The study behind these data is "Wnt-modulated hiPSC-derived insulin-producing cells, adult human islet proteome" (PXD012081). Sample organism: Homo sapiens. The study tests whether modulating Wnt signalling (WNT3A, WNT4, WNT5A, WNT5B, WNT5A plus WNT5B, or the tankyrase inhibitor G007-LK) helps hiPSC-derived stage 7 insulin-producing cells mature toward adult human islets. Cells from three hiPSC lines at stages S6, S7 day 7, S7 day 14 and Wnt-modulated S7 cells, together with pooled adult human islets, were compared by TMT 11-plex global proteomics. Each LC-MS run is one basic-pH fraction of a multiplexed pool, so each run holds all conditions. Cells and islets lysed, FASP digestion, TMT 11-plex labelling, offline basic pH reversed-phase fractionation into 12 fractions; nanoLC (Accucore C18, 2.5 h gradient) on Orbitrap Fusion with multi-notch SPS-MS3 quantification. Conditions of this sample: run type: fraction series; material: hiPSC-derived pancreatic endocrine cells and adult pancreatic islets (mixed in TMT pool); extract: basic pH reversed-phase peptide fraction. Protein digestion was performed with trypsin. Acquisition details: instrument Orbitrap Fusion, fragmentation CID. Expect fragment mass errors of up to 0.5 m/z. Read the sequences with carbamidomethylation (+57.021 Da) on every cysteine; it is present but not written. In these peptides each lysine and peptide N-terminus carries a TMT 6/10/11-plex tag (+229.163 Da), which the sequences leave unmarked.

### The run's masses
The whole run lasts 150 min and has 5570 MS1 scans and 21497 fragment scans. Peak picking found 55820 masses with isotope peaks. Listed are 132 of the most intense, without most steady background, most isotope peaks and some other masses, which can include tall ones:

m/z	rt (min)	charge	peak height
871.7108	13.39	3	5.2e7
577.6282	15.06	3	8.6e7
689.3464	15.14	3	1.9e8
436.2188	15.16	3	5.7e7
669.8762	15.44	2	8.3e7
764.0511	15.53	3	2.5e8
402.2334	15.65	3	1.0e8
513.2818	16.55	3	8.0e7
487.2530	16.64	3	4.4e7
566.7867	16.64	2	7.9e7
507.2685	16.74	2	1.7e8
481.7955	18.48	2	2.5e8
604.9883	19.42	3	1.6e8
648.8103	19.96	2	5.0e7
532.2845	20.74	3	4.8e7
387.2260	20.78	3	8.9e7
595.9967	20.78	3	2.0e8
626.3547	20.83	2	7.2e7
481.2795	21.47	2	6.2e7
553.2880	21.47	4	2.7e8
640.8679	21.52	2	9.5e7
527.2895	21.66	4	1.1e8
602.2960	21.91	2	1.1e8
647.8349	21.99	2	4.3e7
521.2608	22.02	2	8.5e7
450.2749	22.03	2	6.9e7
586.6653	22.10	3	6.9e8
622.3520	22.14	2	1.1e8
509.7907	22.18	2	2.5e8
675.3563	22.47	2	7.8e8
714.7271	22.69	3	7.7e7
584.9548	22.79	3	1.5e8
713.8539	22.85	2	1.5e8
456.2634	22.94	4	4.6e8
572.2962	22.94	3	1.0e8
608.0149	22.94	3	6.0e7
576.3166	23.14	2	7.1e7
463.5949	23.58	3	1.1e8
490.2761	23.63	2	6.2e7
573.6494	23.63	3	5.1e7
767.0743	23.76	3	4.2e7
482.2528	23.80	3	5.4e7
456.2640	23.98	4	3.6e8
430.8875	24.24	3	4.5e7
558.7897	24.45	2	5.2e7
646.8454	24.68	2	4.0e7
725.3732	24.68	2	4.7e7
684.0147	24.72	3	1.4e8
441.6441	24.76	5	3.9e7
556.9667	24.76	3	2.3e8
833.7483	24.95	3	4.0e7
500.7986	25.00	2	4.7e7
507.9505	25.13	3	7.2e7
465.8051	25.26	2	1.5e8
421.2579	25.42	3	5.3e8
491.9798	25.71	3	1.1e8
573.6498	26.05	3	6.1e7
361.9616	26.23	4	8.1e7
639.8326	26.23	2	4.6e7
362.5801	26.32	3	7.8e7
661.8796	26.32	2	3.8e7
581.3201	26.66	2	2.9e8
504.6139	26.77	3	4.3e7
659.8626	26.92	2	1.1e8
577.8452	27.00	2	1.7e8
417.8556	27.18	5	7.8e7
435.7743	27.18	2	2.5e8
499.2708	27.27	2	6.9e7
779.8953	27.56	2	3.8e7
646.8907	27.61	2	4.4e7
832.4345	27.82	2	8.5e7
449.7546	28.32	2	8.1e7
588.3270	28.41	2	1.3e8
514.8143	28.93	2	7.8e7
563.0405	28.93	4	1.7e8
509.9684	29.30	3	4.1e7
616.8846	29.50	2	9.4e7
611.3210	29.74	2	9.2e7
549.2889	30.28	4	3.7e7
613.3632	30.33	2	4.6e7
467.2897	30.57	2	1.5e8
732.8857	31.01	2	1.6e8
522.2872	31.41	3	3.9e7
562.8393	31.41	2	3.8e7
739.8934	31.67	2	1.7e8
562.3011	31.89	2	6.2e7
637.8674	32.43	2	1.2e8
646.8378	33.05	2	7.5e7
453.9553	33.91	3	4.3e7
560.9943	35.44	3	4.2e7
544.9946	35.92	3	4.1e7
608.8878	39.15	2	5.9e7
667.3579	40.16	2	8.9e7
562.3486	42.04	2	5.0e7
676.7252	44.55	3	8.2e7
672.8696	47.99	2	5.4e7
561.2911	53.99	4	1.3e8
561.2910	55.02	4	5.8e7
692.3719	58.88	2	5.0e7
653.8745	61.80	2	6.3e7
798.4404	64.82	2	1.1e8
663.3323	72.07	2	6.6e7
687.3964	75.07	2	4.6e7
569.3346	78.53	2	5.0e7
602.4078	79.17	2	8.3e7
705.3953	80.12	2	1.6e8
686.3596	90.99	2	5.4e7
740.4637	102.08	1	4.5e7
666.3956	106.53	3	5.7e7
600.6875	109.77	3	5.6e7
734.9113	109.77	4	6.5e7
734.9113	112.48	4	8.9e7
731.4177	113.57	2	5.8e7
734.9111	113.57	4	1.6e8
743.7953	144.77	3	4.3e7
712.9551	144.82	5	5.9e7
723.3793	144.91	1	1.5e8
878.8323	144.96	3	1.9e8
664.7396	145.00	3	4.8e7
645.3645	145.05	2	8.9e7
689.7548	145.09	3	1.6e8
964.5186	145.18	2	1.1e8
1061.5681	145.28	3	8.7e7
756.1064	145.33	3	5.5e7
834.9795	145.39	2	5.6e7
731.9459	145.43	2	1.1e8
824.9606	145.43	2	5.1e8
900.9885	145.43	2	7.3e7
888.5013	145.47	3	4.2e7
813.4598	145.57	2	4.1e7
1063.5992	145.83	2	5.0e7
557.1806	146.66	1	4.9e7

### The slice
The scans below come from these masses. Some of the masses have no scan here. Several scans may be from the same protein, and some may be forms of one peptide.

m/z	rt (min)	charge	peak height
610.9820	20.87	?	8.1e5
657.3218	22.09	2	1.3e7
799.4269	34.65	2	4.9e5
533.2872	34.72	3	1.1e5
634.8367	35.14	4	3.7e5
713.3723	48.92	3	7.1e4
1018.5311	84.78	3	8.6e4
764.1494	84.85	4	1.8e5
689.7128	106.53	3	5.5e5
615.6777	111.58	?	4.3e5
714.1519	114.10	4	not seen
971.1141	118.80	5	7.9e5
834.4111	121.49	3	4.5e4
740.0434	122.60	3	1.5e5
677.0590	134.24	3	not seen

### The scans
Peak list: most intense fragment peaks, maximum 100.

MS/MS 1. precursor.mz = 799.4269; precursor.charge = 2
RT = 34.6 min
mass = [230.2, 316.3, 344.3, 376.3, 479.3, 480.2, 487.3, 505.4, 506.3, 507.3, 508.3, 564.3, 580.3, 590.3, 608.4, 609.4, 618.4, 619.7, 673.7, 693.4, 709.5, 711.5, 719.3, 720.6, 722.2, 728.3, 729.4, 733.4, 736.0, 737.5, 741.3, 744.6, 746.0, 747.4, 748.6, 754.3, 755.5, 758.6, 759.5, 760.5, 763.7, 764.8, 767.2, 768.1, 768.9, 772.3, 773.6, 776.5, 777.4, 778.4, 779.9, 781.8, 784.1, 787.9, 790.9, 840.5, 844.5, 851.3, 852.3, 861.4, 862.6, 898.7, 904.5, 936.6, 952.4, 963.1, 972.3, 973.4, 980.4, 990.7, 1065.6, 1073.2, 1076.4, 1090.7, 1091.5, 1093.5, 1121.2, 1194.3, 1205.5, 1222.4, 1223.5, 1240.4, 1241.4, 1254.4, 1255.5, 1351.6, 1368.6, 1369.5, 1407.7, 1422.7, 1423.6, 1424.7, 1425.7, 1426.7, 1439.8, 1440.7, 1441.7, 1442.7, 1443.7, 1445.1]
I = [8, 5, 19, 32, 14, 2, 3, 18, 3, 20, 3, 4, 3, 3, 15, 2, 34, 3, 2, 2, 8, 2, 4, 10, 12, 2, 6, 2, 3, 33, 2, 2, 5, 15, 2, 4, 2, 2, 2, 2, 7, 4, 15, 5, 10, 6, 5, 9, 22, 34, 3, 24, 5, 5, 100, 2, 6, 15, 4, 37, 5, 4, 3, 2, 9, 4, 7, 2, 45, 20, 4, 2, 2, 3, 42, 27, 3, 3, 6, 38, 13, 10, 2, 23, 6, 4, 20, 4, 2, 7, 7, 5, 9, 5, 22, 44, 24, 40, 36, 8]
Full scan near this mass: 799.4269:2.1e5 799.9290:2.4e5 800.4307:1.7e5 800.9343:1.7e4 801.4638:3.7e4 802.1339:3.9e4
Shortlist:
1) NYTENELEK, probability 99%
Protein: Glutamate dehydrogenase 2, mitochondrial (GLUD2, P49448)
Fragment ions:
m/z 316.3: a1
m/z 344.3: b1
m/z 376.3: y1
m/z 479.3: a2
m/z 505.4: y2
m/z 506.3: y2 isotope
m/z 507.3: b2
m/z 508.3: b2 isotope
m/z 580.3: a3
m/z 590.3: b3-H2O
m/z 608.4: b3
m/z 609.4: b3 isotope
m/z 618.4: y3
m/z 719.3: b4-H2O
m/z 729.4: y4-H2O
m/z 737.5: b4
m/z 747.4: y4
m/z 748.6: y4 isotope
m/z 790.9: p-H2O++
m/z 844.5: y5-NH3
m/z 851.3: b5
m/z 852.3: b5 isotope
m/z 861.4: y5
m/z 862.6: y5 isotope
m/z 952.4: a6
m/z 980.4: b6
m/z 990.7: y6
m/z 1076.4: b7-NH3
m/z 1091.5: y7
m/z 1093.5: b7
m/z 1205.5: b8-NH3
m/z 1222.4: b8
m/z 1223.5: b8 isotope
m/z 1254.4: y8
m/z 1255.5: y8 isotope

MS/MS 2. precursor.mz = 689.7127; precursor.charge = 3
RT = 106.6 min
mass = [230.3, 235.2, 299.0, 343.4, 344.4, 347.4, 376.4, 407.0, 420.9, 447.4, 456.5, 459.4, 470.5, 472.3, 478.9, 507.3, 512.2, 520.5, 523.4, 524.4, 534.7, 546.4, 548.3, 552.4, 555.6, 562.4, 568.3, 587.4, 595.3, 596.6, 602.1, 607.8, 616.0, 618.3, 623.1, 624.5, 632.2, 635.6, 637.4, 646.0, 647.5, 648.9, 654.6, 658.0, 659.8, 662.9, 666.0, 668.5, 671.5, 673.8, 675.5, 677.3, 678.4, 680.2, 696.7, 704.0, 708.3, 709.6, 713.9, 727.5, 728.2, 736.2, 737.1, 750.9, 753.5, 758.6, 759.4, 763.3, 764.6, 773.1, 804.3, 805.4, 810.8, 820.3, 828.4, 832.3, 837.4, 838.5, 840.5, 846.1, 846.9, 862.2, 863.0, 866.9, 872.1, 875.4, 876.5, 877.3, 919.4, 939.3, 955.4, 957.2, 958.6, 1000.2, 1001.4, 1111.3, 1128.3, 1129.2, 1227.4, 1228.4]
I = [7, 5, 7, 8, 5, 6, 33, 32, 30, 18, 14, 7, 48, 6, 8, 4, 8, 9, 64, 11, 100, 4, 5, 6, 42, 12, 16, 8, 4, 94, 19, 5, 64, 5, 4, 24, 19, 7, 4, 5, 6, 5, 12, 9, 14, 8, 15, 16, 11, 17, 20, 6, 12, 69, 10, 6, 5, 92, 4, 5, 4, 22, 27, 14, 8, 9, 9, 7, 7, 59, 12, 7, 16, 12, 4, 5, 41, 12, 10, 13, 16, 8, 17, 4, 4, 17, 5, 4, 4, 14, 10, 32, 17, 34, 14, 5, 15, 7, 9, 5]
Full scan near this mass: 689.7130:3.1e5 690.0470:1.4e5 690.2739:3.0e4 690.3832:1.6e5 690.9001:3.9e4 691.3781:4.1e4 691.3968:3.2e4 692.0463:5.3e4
Shortlist:
1) ATGHPFVQYQWFK, probability 99%
Protein: Mucosa-associated lymphoid tissue lymphoma translocation protein 1 (MALT1, Q9UDY8)
Fragment ions:
m/z 347.4: b5++
m/z 376.4: y1
m/z 420.9: b6++
m/z 459.4: b3
m/z 470.5: b7++
m/z 523.4: y2
m/z 524.4: y2 isotope
m/z 534.7: b8++
m/z 596.6: b4
m/z 616.0: b9++
m/z 675.5: b5-H2O
m/z 680.2: b10++
m/z 709.6: y3
m/z 773.1: b11++
m/z 837.4: y4
m/z 838.5: y4 isotope
m/z 840.5: b6
m/z 846.9: b12++

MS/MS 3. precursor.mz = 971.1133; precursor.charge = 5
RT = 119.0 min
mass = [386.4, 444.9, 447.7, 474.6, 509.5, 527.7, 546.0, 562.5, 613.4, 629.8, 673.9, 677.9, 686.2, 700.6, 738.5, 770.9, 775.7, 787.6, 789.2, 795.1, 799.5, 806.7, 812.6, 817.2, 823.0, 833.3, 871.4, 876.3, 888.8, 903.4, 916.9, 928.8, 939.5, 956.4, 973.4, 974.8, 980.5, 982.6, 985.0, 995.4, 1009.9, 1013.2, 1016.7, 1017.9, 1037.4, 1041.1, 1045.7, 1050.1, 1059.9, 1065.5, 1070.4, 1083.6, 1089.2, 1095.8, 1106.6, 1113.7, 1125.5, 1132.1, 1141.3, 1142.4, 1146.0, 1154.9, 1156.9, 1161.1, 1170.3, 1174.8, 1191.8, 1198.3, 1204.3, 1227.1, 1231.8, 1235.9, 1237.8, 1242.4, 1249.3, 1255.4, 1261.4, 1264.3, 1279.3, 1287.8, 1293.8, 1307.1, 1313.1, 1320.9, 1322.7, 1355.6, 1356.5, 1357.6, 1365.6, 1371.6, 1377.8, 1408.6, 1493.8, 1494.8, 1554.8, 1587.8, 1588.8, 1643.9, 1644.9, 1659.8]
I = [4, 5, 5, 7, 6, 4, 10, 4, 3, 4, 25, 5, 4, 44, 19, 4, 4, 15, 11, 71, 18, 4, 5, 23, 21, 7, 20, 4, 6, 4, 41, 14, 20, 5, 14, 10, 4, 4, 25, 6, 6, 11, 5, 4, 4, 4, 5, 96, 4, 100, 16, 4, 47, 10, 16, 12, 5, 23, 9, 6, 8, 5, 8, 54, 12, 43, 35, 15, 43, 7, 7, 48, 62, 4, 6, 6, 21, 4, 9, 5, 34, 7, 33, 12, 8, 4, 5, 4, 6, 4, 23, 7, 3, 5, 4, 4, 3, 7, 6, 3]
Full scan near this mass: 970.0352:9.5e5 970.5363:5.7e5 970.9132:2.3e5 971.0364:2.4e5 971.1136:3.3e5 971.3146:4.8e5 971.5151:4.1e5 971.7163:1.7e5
Shortlist:
1) DEAQNEGPATESEAPLKEDGLLPKPLSSGGEEEEKPR(cit), probability 20%
2) DEAQNEGPATESEAPLKEDGLLPKPLSSGGEEEEKPR with an M+1 precursor, probability 15%
Deamidation and a 13C precursor both add about 1 Da.
Protein: Cell cycle and apoptosis regulator protein 2 (CCAR2, Q8N163), if the peptide is right
Fragment ions (best match):
m/z 613.4: y3-NH3
m/z 787.6: b5
m/z 795.1: y18+++
m/z 823.0: y13++
m/z 871.4: y5-NH3
m/z 956.4: b7-NH3
m/z 973.4: b7
m/z 1050.1: y15++
m/z 1065.5: y23+++
m/z 1070.4: b8
m/z 1089.2: y24+++
m/z 1106.6: y16++
m/z 1113.7: b17++
m/z 1132.1: y25+++
m/z 1141.3: b9
m/z 1142.4: b9 isotope
m/z 1161.1: y26+++
m/z 1191.8: y18++
m/z 1204.3: y27+++
m/z 1235.9: b19++
m/z 1237.8: y28+++
m/z 1249.3: y19++
m/z 1261.4: y29+++
m/z 1264.3: b20++
m/z 1279.3: b31+++
m/z 1293.8: y30+++
m/z 1320.9: b21++
m/z 1371.6: b11
m/z 1587.8: b13
m/z 1588.8: b13 isotope

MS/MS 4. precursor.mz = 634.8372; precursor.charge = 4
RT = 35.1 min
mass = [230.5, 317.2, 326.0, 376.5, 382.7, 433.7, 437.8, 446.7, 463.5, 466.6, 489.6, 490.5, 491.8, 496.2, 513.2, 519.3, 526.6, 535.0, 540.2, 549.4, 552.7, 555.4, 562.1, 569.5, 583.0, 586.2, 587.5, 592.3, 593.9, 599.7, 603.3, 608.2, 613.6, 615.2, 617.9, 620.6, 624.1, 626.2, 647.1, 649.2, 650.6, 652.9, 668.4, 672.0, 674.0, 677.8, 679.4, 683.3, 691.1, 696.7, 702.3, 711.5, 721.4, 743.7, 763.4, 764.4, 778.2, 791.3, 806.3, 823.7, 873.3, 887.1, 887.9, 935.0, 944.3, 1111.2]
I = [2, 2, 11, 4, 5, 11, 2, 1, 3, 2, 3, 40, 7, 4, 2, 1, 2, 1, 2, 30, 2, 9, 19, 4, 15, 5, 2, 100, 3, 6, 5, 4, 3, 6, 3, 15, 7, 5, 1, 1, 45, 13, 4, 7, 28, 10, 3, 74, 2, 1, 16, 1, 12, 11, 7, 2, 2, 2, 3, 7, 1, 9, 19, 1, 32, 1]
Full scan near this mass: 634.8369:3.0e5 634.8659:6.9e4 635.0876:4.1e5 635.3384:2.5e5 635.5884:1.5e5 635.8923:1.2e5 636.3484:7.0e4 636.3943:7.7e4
Shortlist:
1) VHSGEKPYECQLCGGK, probability 98%
Protein: Hypermethylated in cancer 2 protein (HIC2, Q96JB3)
Fragment ions:
m/z 326.0: y4++
m/z 376.5: y1
m/z 433.7: y2
m/z 490.5: y3
m/z 526.6: y7++
m/z 592.3: b11+++
m/z 650.6: y4
m/z 683.3: b13+++
m/z 702.3: b14+++
m/z 743.7: b9++
m/z 823.7: b10++
m/z 887.9: b11++
m/z 944.3: b12++

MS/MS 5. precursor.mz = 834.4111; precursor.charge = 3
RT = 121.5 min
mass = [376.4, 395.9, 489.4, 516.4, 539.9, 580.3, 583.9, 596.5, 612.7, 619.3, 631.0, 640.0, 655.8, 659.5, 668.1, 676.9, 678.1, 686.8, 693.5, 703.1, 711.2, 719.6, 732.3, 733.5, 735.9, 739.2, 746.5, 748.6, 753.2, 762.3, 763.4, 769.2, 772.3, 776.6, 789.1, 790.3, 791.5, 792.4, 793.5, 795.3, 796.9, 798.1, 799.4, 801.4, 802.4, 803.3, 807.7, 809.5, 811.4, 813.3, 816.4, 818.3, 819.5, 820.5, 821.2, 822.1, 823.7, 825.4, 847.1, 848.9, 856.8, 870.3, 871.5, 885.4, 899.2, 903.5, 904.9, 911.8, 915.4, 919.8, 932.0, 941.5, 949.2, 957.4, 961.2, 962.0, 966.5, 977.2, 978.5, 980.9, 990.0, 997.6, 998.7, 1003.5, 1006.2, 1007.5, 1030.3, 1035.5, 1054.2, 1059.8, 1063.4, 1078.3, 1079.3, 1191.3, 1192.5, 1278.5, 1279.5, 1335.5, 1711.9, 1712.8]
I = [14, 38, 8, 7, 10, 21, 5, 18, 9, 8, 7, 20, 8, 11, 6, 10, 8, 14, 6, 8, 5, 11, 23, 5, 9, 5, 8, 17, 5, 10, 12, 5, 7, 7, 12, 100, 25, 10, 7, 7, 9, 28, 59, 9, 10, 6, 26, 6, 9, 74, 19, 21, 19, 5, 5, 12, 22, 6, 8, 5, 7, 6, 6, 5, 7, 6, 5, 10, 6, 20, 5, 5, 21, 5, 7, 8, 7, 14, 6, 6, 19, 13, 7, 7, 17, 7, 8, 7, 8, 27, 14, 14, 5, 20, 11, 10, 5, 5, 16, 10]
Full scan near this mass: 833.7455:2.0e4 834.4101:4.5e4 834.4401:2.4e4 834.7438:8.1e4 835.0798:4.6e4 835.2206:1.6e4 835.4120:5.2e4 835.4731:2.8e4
Shortlist:
1) M(ox)ELLGCELSGCSEPLGM(ox)K, probability 99%
Protein: EGF-like repeat and discoidin I-like domain-containing protein 3 (EDIL3, O43854)
Fragment ions:
m/z 376.4: y1
m/z 395.9: y5++
m/z 539.9: b7++
m/z 580.3: y3
m/z 583.9: y8++
m/z 612.7: y9++
m/z 619.3: b3
m/z 640.0: b9++
m/z 655.8: y10++
m/z 659.5: b10-H2O++
m/z 693.5: y4
m/z 732.3: b4
m/z 733.5: b4 isotope
m/z 739.2: b11-H2O++
m/z 748.6: b11++
m/z 790.3: y5
m/z 791.5: y5 isotope
m/z 885.4: y14++
m/z 904.9: b14++
m/z 980.9: b16-H2O++
m/z 1006.2: y7
m/z 1063.4: b17++ or y17++
m/z 1078.3: b7
m/z 1079.3: b7 isotope
m/z 1278.5: b9
m/z 1279.5: b9 isotope
m/z 1335.5: b10
m/z 1711.9: b13

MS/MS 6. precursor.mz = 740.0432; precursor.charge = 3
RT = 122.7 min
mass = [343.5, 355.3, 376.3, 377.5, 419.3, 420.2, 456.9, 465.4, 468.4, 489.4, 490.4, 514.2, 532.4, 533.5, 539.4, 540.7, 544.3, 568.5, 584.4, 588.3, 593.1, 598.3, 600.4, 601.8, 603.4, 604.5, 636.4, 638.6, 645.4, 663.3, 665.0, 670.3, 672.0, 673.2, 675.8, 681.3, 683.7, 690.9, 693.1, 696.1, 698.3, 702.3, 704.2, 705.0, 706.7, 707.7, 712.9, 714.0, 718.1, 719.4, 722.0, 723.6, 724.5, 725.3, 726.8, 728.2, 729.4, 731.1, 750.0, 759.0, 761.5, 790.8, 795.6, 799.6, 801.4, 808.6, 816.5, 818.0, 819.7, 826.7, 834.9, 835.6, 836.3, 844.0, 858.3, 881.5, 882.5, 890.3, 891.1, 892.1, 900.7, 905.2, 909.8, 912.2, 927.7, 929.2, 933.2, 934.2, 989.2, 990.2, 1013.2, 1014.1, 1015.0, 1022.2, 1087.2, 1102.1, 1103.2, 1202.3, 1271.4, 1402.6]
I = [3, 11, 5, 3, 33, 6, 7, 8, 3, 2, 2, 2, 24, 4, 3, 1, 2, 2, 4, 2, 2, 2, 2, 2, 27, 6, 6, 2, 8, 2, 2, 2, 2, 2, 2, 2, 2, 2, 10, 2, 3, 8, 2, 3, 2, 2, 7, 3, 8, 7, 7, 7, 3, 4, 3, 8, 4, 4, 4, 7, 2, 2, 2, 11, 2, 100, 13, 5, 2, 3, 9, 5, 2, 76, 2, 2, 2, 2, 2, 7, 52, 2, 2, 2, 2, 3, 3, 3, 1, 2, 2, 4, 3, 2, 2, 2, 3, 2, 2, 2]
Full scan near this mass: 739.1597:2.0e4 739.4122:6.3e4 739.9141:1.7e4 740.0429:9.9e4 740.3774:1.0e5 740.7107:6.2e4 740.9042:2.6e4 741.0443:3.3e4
Shortlist:
1) LLQNCNDDSLNVALPM(ox)R, probability 99%
Protein: Ubiquitin-protein ligase E3C (UBE3C, Q15386)
Fragment ions:
m/z 419.3: y3
m/z 420.2: y3 isotope
m/z 465.4: y8++
m/z 532.4: y4
m/z 533.5: y4 isotope
m/z 584.4: b3
m/z 603.4: y5
m/z 604.5: y5 isotope
m/z 636.4: b9-H2O++
m/z 645.4: b9++
m/z 693.1: b10-H2O++
m/z 702.3: y6 or b10++
m/z 759.0: b11++
m/z 799.6: b12-H2O++
m/z 808.6: b12++
m/z 816.5: y7
m/z 818.0: y14++
m/z 834.9: b13-H2O++
m/z 844.0: b13++
m/z 900.7: b14++
m/z 1402.6: b10

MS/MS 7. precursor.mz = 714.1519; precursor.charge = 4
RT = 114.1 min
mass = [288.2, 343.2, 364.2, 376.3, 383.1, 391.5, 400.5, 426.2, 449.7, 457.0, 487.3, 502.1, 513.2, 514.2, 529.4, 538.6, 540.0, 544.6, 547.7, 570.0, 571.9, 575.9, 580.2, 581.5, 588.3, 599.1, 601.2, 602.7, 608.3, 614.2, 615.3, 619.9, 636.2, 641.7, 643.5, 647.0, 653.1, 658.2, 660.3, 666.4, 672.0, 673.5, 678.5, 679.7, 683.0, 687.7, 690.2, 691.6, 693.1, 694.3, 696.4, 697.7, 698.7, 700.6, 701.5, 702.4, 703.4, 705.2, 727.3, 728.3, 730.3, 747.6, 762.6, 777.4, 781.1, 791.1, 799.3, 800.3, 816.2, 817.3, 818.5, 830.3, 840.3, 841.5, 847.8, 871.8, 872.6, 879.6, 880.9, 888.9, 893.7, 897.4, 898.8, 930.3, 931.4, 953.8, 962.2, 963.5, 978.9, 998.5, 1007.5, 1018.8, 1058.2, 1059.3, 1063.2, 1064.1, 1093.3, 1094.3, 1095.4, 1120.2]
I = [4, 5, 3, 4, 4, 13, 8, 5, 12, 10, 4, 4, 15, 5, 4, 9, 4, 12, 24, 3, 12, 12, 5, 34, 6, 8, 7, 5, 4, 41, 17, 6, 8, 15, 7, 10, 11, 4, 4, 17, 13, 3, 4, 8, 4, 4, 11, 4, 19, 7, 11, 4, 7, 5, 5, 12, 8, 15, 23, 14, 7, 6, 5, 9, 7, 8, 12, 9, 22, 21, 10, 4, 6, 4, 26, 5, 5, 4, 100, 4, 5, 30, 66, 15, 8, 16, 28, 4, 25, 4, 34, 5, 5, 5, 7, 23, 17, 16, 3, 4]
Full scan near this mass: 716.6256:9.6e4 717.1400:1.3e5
Shortlist: unidentified

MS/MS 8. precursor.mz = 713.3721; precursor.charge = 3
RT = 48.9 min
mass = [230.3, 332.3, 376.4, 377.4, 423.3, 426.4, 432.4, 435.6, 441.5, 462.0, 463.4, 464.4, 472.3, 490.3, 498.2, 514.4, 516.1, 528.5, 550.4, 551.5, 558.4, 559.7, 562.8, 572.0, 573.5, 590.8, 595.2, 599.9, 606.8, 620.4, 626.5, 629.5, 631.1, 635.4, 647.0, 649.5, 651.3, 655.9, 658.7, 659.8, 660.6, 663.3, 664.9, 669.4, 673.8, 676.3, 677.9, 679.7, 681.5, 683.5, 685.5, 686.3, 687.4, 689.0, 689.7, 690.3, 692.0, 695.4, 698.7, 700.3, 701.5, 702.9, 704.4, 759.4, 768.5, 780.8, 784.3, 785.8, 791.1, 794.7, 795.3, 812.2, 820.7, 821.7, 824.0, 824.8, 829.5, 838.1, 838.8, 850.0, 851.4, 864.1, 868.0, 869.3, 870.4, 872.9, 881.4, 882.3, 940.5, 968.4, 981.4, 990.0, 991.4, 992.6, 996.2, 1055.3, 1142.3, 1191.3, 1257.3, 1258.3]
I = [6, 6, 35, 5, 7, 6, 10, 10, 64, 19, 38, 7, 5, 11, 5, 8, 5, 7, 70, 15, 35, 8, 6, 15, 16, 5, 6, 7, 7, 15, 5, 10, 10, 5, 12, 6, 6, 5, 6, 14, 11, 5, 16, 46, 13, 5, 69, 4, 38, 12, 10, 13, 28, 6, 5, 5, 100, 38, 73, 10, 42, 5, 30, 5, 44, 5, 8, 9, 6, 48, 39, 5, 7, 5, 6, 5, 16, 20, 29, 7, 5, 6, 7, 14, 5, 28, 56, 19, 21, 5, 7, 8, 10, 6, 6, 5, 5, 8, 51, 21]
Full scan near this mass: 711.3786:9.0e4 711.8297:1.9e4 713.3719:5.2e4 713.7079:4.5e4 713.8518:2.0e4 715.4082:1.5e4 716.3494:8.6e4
Shortlist:
1) AGAEPITADSDPAYSSK, probability 99%
Protein: Cell cycle and apoptosis regulator protein 2 (CCAR2, Q8N163)
Fragment ions:
m/z 376.4: y1
m/z 377.4: y1 isotope
m/z 441.5: y6++
m/z 462.0: b8-H2O++
m/z 463.4: y2
m/z 464.4: y2 isotope
m/z 528.5: b9++
m/z 550.4: y3
m/z 551.5: y3 isotope
m/z 558.4: b4
m/z 572.0: b10++
m/z 599.9: y9++
m/z 620.4: b11-H2O++
m/z 629.5: b11++
m/z 635.4: y10++
m/z 677.9: b12++
m/z 686.3: y11++
m/z 695.4: y4-H2O
m/z 704.4: b13-H2O++
m/z 768.5: b6
m/z 791.1: y13++
m/z 795.3: b14++
m/z 829.5: b15-H2O++
m/z 838.8: b15++
m/z 872.9: b16-H2O++
m/z 940.5: b8

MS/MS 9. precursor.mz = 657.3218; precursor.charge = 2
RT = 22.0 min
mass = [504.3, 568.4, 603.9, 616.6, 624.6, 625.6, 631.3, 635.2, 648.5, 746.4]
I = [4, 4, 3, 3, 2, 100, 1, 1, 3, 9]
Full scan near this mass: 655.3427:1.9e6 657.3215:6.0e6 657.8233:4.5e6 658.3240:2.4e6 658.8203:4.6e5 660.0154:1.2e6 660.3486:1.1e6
Shortlist:
1) GTNEDM(ox)VFR, probability 90%
Protein: EGF-like repeat and discoidin I-like domain-containing protein 3 (EDIL3, O43854)
Fragment ions:
m/z 568.4: y4
m/z 631.3: b4
m/z 648.5: p-H2O++
m/z 746.4: b5

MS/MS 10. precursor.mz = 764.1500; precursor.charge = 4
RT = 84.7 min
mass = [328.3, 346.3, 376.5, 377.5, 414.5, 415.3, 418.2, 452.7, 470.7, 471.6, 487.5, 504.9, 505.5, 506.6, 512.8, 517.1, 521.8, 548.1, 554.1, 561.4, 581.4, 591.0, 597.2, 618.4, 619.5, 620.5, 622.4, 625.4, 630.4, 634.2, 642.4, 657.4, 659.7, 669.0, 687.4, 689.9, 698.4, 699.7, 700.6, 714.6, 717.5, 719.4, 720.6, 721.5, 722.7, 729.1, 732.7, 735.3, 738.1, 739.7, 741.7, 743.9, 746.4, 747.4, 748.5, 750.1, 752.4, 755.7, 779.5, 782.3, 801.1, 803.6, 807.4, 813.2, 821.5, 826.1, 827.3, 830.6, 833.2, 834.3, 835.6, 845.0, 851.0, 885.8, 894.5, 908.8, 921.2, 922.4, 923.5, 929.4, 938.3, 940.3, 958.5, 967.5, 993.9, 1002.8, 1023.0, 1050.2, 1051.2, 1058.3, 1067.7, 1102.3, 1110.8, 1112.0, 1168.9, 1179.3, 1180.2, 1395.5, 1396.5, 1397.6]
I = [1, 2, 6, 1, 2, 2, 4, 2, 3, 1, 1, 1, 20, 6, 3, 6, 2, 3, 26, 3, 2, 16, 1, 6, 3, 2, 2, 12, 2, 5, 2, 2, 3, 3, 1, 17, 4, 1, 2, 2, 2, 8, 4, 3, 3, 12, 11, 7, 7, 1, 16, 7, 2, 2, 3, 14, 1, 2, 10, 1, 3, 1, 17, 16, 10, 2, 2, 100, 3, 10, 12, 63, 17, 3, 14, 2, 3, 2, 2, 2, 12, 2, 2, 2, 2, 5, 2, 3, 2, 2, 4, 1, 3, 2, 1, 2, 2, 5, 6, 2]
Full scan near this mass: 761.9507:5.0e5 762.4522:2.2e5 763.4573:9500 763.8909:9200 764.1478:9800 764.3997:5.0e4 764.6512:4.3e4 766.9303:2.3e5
Shortlist:
1) TTECISEESEPEDQKLTLEK, probability 99%
Protein: GrpE protein homolog 2, mitochondrial (GRPEL2, Q8TAA5)
Fragment ions:
m/z 376.5: y1
m/z 377.5: y1 isotope
m/z 505.5: y2
m/z 506.6: y2 isotope
m/z 554.1: y10+++
m/z 561.4: b3
m/z 618.4: y3
m/z 619.5: y3 isotope
m/z 698.4: b10++
m/z 719.4: y4
m/z 720.6: y4 isotope
m/z 834.3: b5
m/z 894.5: y11++
m/z 938.3: y12++
m/z 1002.8: y13++
m/z 1110.8: y15++

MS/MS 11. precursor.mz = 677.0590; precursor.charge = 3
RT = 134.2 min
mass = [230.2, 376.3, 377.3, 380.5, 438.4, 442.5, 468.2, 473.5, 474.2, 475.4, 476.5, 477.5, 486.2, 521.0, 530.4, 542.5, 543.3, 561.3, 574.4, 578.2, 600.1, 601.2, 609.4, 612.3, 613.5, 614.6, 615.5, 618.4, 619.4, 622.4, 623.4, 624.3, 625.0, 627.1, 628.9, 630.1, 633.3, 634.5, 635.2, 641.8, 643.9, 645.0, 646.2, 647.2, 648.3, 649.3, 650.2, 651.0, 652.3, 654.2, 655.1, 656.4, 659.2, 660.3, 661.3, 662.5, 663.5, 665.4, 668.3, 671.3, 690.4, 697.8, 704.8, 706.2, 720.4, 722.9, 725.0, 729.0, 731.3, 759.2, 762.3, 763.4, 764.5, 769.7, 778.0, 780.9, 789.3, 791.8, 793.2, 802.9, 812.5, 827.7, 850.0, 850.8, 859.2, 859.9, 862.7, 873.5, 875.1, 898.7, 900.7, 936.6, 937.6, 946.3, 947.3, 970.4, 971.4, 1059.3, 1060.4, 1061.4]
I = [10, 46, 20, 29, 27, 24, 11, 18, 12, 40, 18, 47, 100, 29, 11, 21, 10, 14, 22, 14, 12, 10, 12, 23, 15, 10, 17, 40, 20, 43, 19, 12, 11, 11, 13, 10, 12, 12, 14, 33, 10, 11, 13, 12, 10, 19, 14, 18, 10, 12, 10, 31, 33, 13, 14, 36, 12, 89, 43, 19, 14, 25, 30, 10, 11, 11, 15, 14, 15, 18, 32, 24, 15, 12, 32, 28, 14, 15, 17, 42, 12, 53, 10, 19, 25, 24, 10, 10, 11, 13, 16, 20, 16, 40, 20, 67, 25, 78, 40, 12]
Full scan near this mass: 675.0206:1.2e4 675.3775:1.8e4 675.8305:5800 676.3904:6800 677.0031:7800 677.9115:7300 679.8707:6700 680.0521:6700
Shortlist:
1) FPSSNLAIPNHFVK, probability 99%
Protein: DNA polymerase epsilon subunit 2 (POLE2, P56282)
Fragment ions:
m/z 376.3: y1
m/z 475.4: y2
m/z 530.4: b8++
m/z 542.5: y7++
m/z 561.3: b3
m/z 622.4: y3
m/z 623.4: y3 isotope
m/z 704.8: b11++
m/z 759.2: y4
m/z 762.3: b5
m/z 778.0: b12++
m/z 827.7: b13++
m/z 873.5: y5
m/z 946.3: b7
m/z 947.3: b7 isotope
m/z 970.4: y6
m/z 971.4: y6 isotope

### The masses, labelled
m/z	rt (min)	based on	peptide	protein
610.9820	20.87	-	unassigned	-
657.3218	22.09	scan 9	GTNEDM(ox)VFR	EDIL3
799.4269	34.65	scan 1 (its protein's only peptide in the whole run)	NYTENELEK	GLUD2 (rests on one peptide)
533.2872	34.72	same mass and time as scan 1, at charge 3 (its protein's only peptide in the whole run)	NYTENELEK	GLUD2 (rests on one peptide)
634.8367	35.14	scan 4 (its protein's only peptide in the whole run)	VHSGEKPYECQLCGGK	HIC2 (rests on one peptide)
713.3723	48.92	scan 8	AGAEPITADSDPAYSSK	CCAR2
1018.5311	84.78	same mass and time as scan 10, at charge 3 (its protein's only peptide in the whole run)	TTECISEESEPEDQKLTLEK	GRPEL2 (rests on one peptide)
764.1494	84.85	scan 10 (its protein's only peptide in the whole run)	TTECISEESEPEDQKLTLEK	GRPEL2 (rests on one peptide)
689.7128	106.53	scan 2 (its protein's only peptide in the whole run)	ATGHPFVQYQWFK	MALT1 (rests on one peptide)
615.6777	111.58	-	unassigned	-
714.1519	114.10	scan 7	unassigned	-
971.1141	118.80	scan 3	DEAQNEGPATESEAPLKEDGLLPKPLSSGGEEEEKPR(cit) (only a guess)	CCAR2, if the peptide is right
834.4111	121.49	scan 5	M(ox)ELLGCELSGCSEPLGM(ox)K	EDIL3
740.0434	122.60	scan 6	LLQNCNDDSLNVALPM(ox)R	UBE3C
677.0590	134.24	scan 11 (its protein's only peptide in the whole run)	FPSSNLAIPNHFVK	POLE2 (rests on one peptide)

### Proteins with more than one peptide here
- Scans 5 and 9: 2 peptides of EGF-like repeat and discoidin I-like domain-containing protein 3 (EDIL3, O43854). These scans cover residues 264-272 and 309-326 of its 480 residues.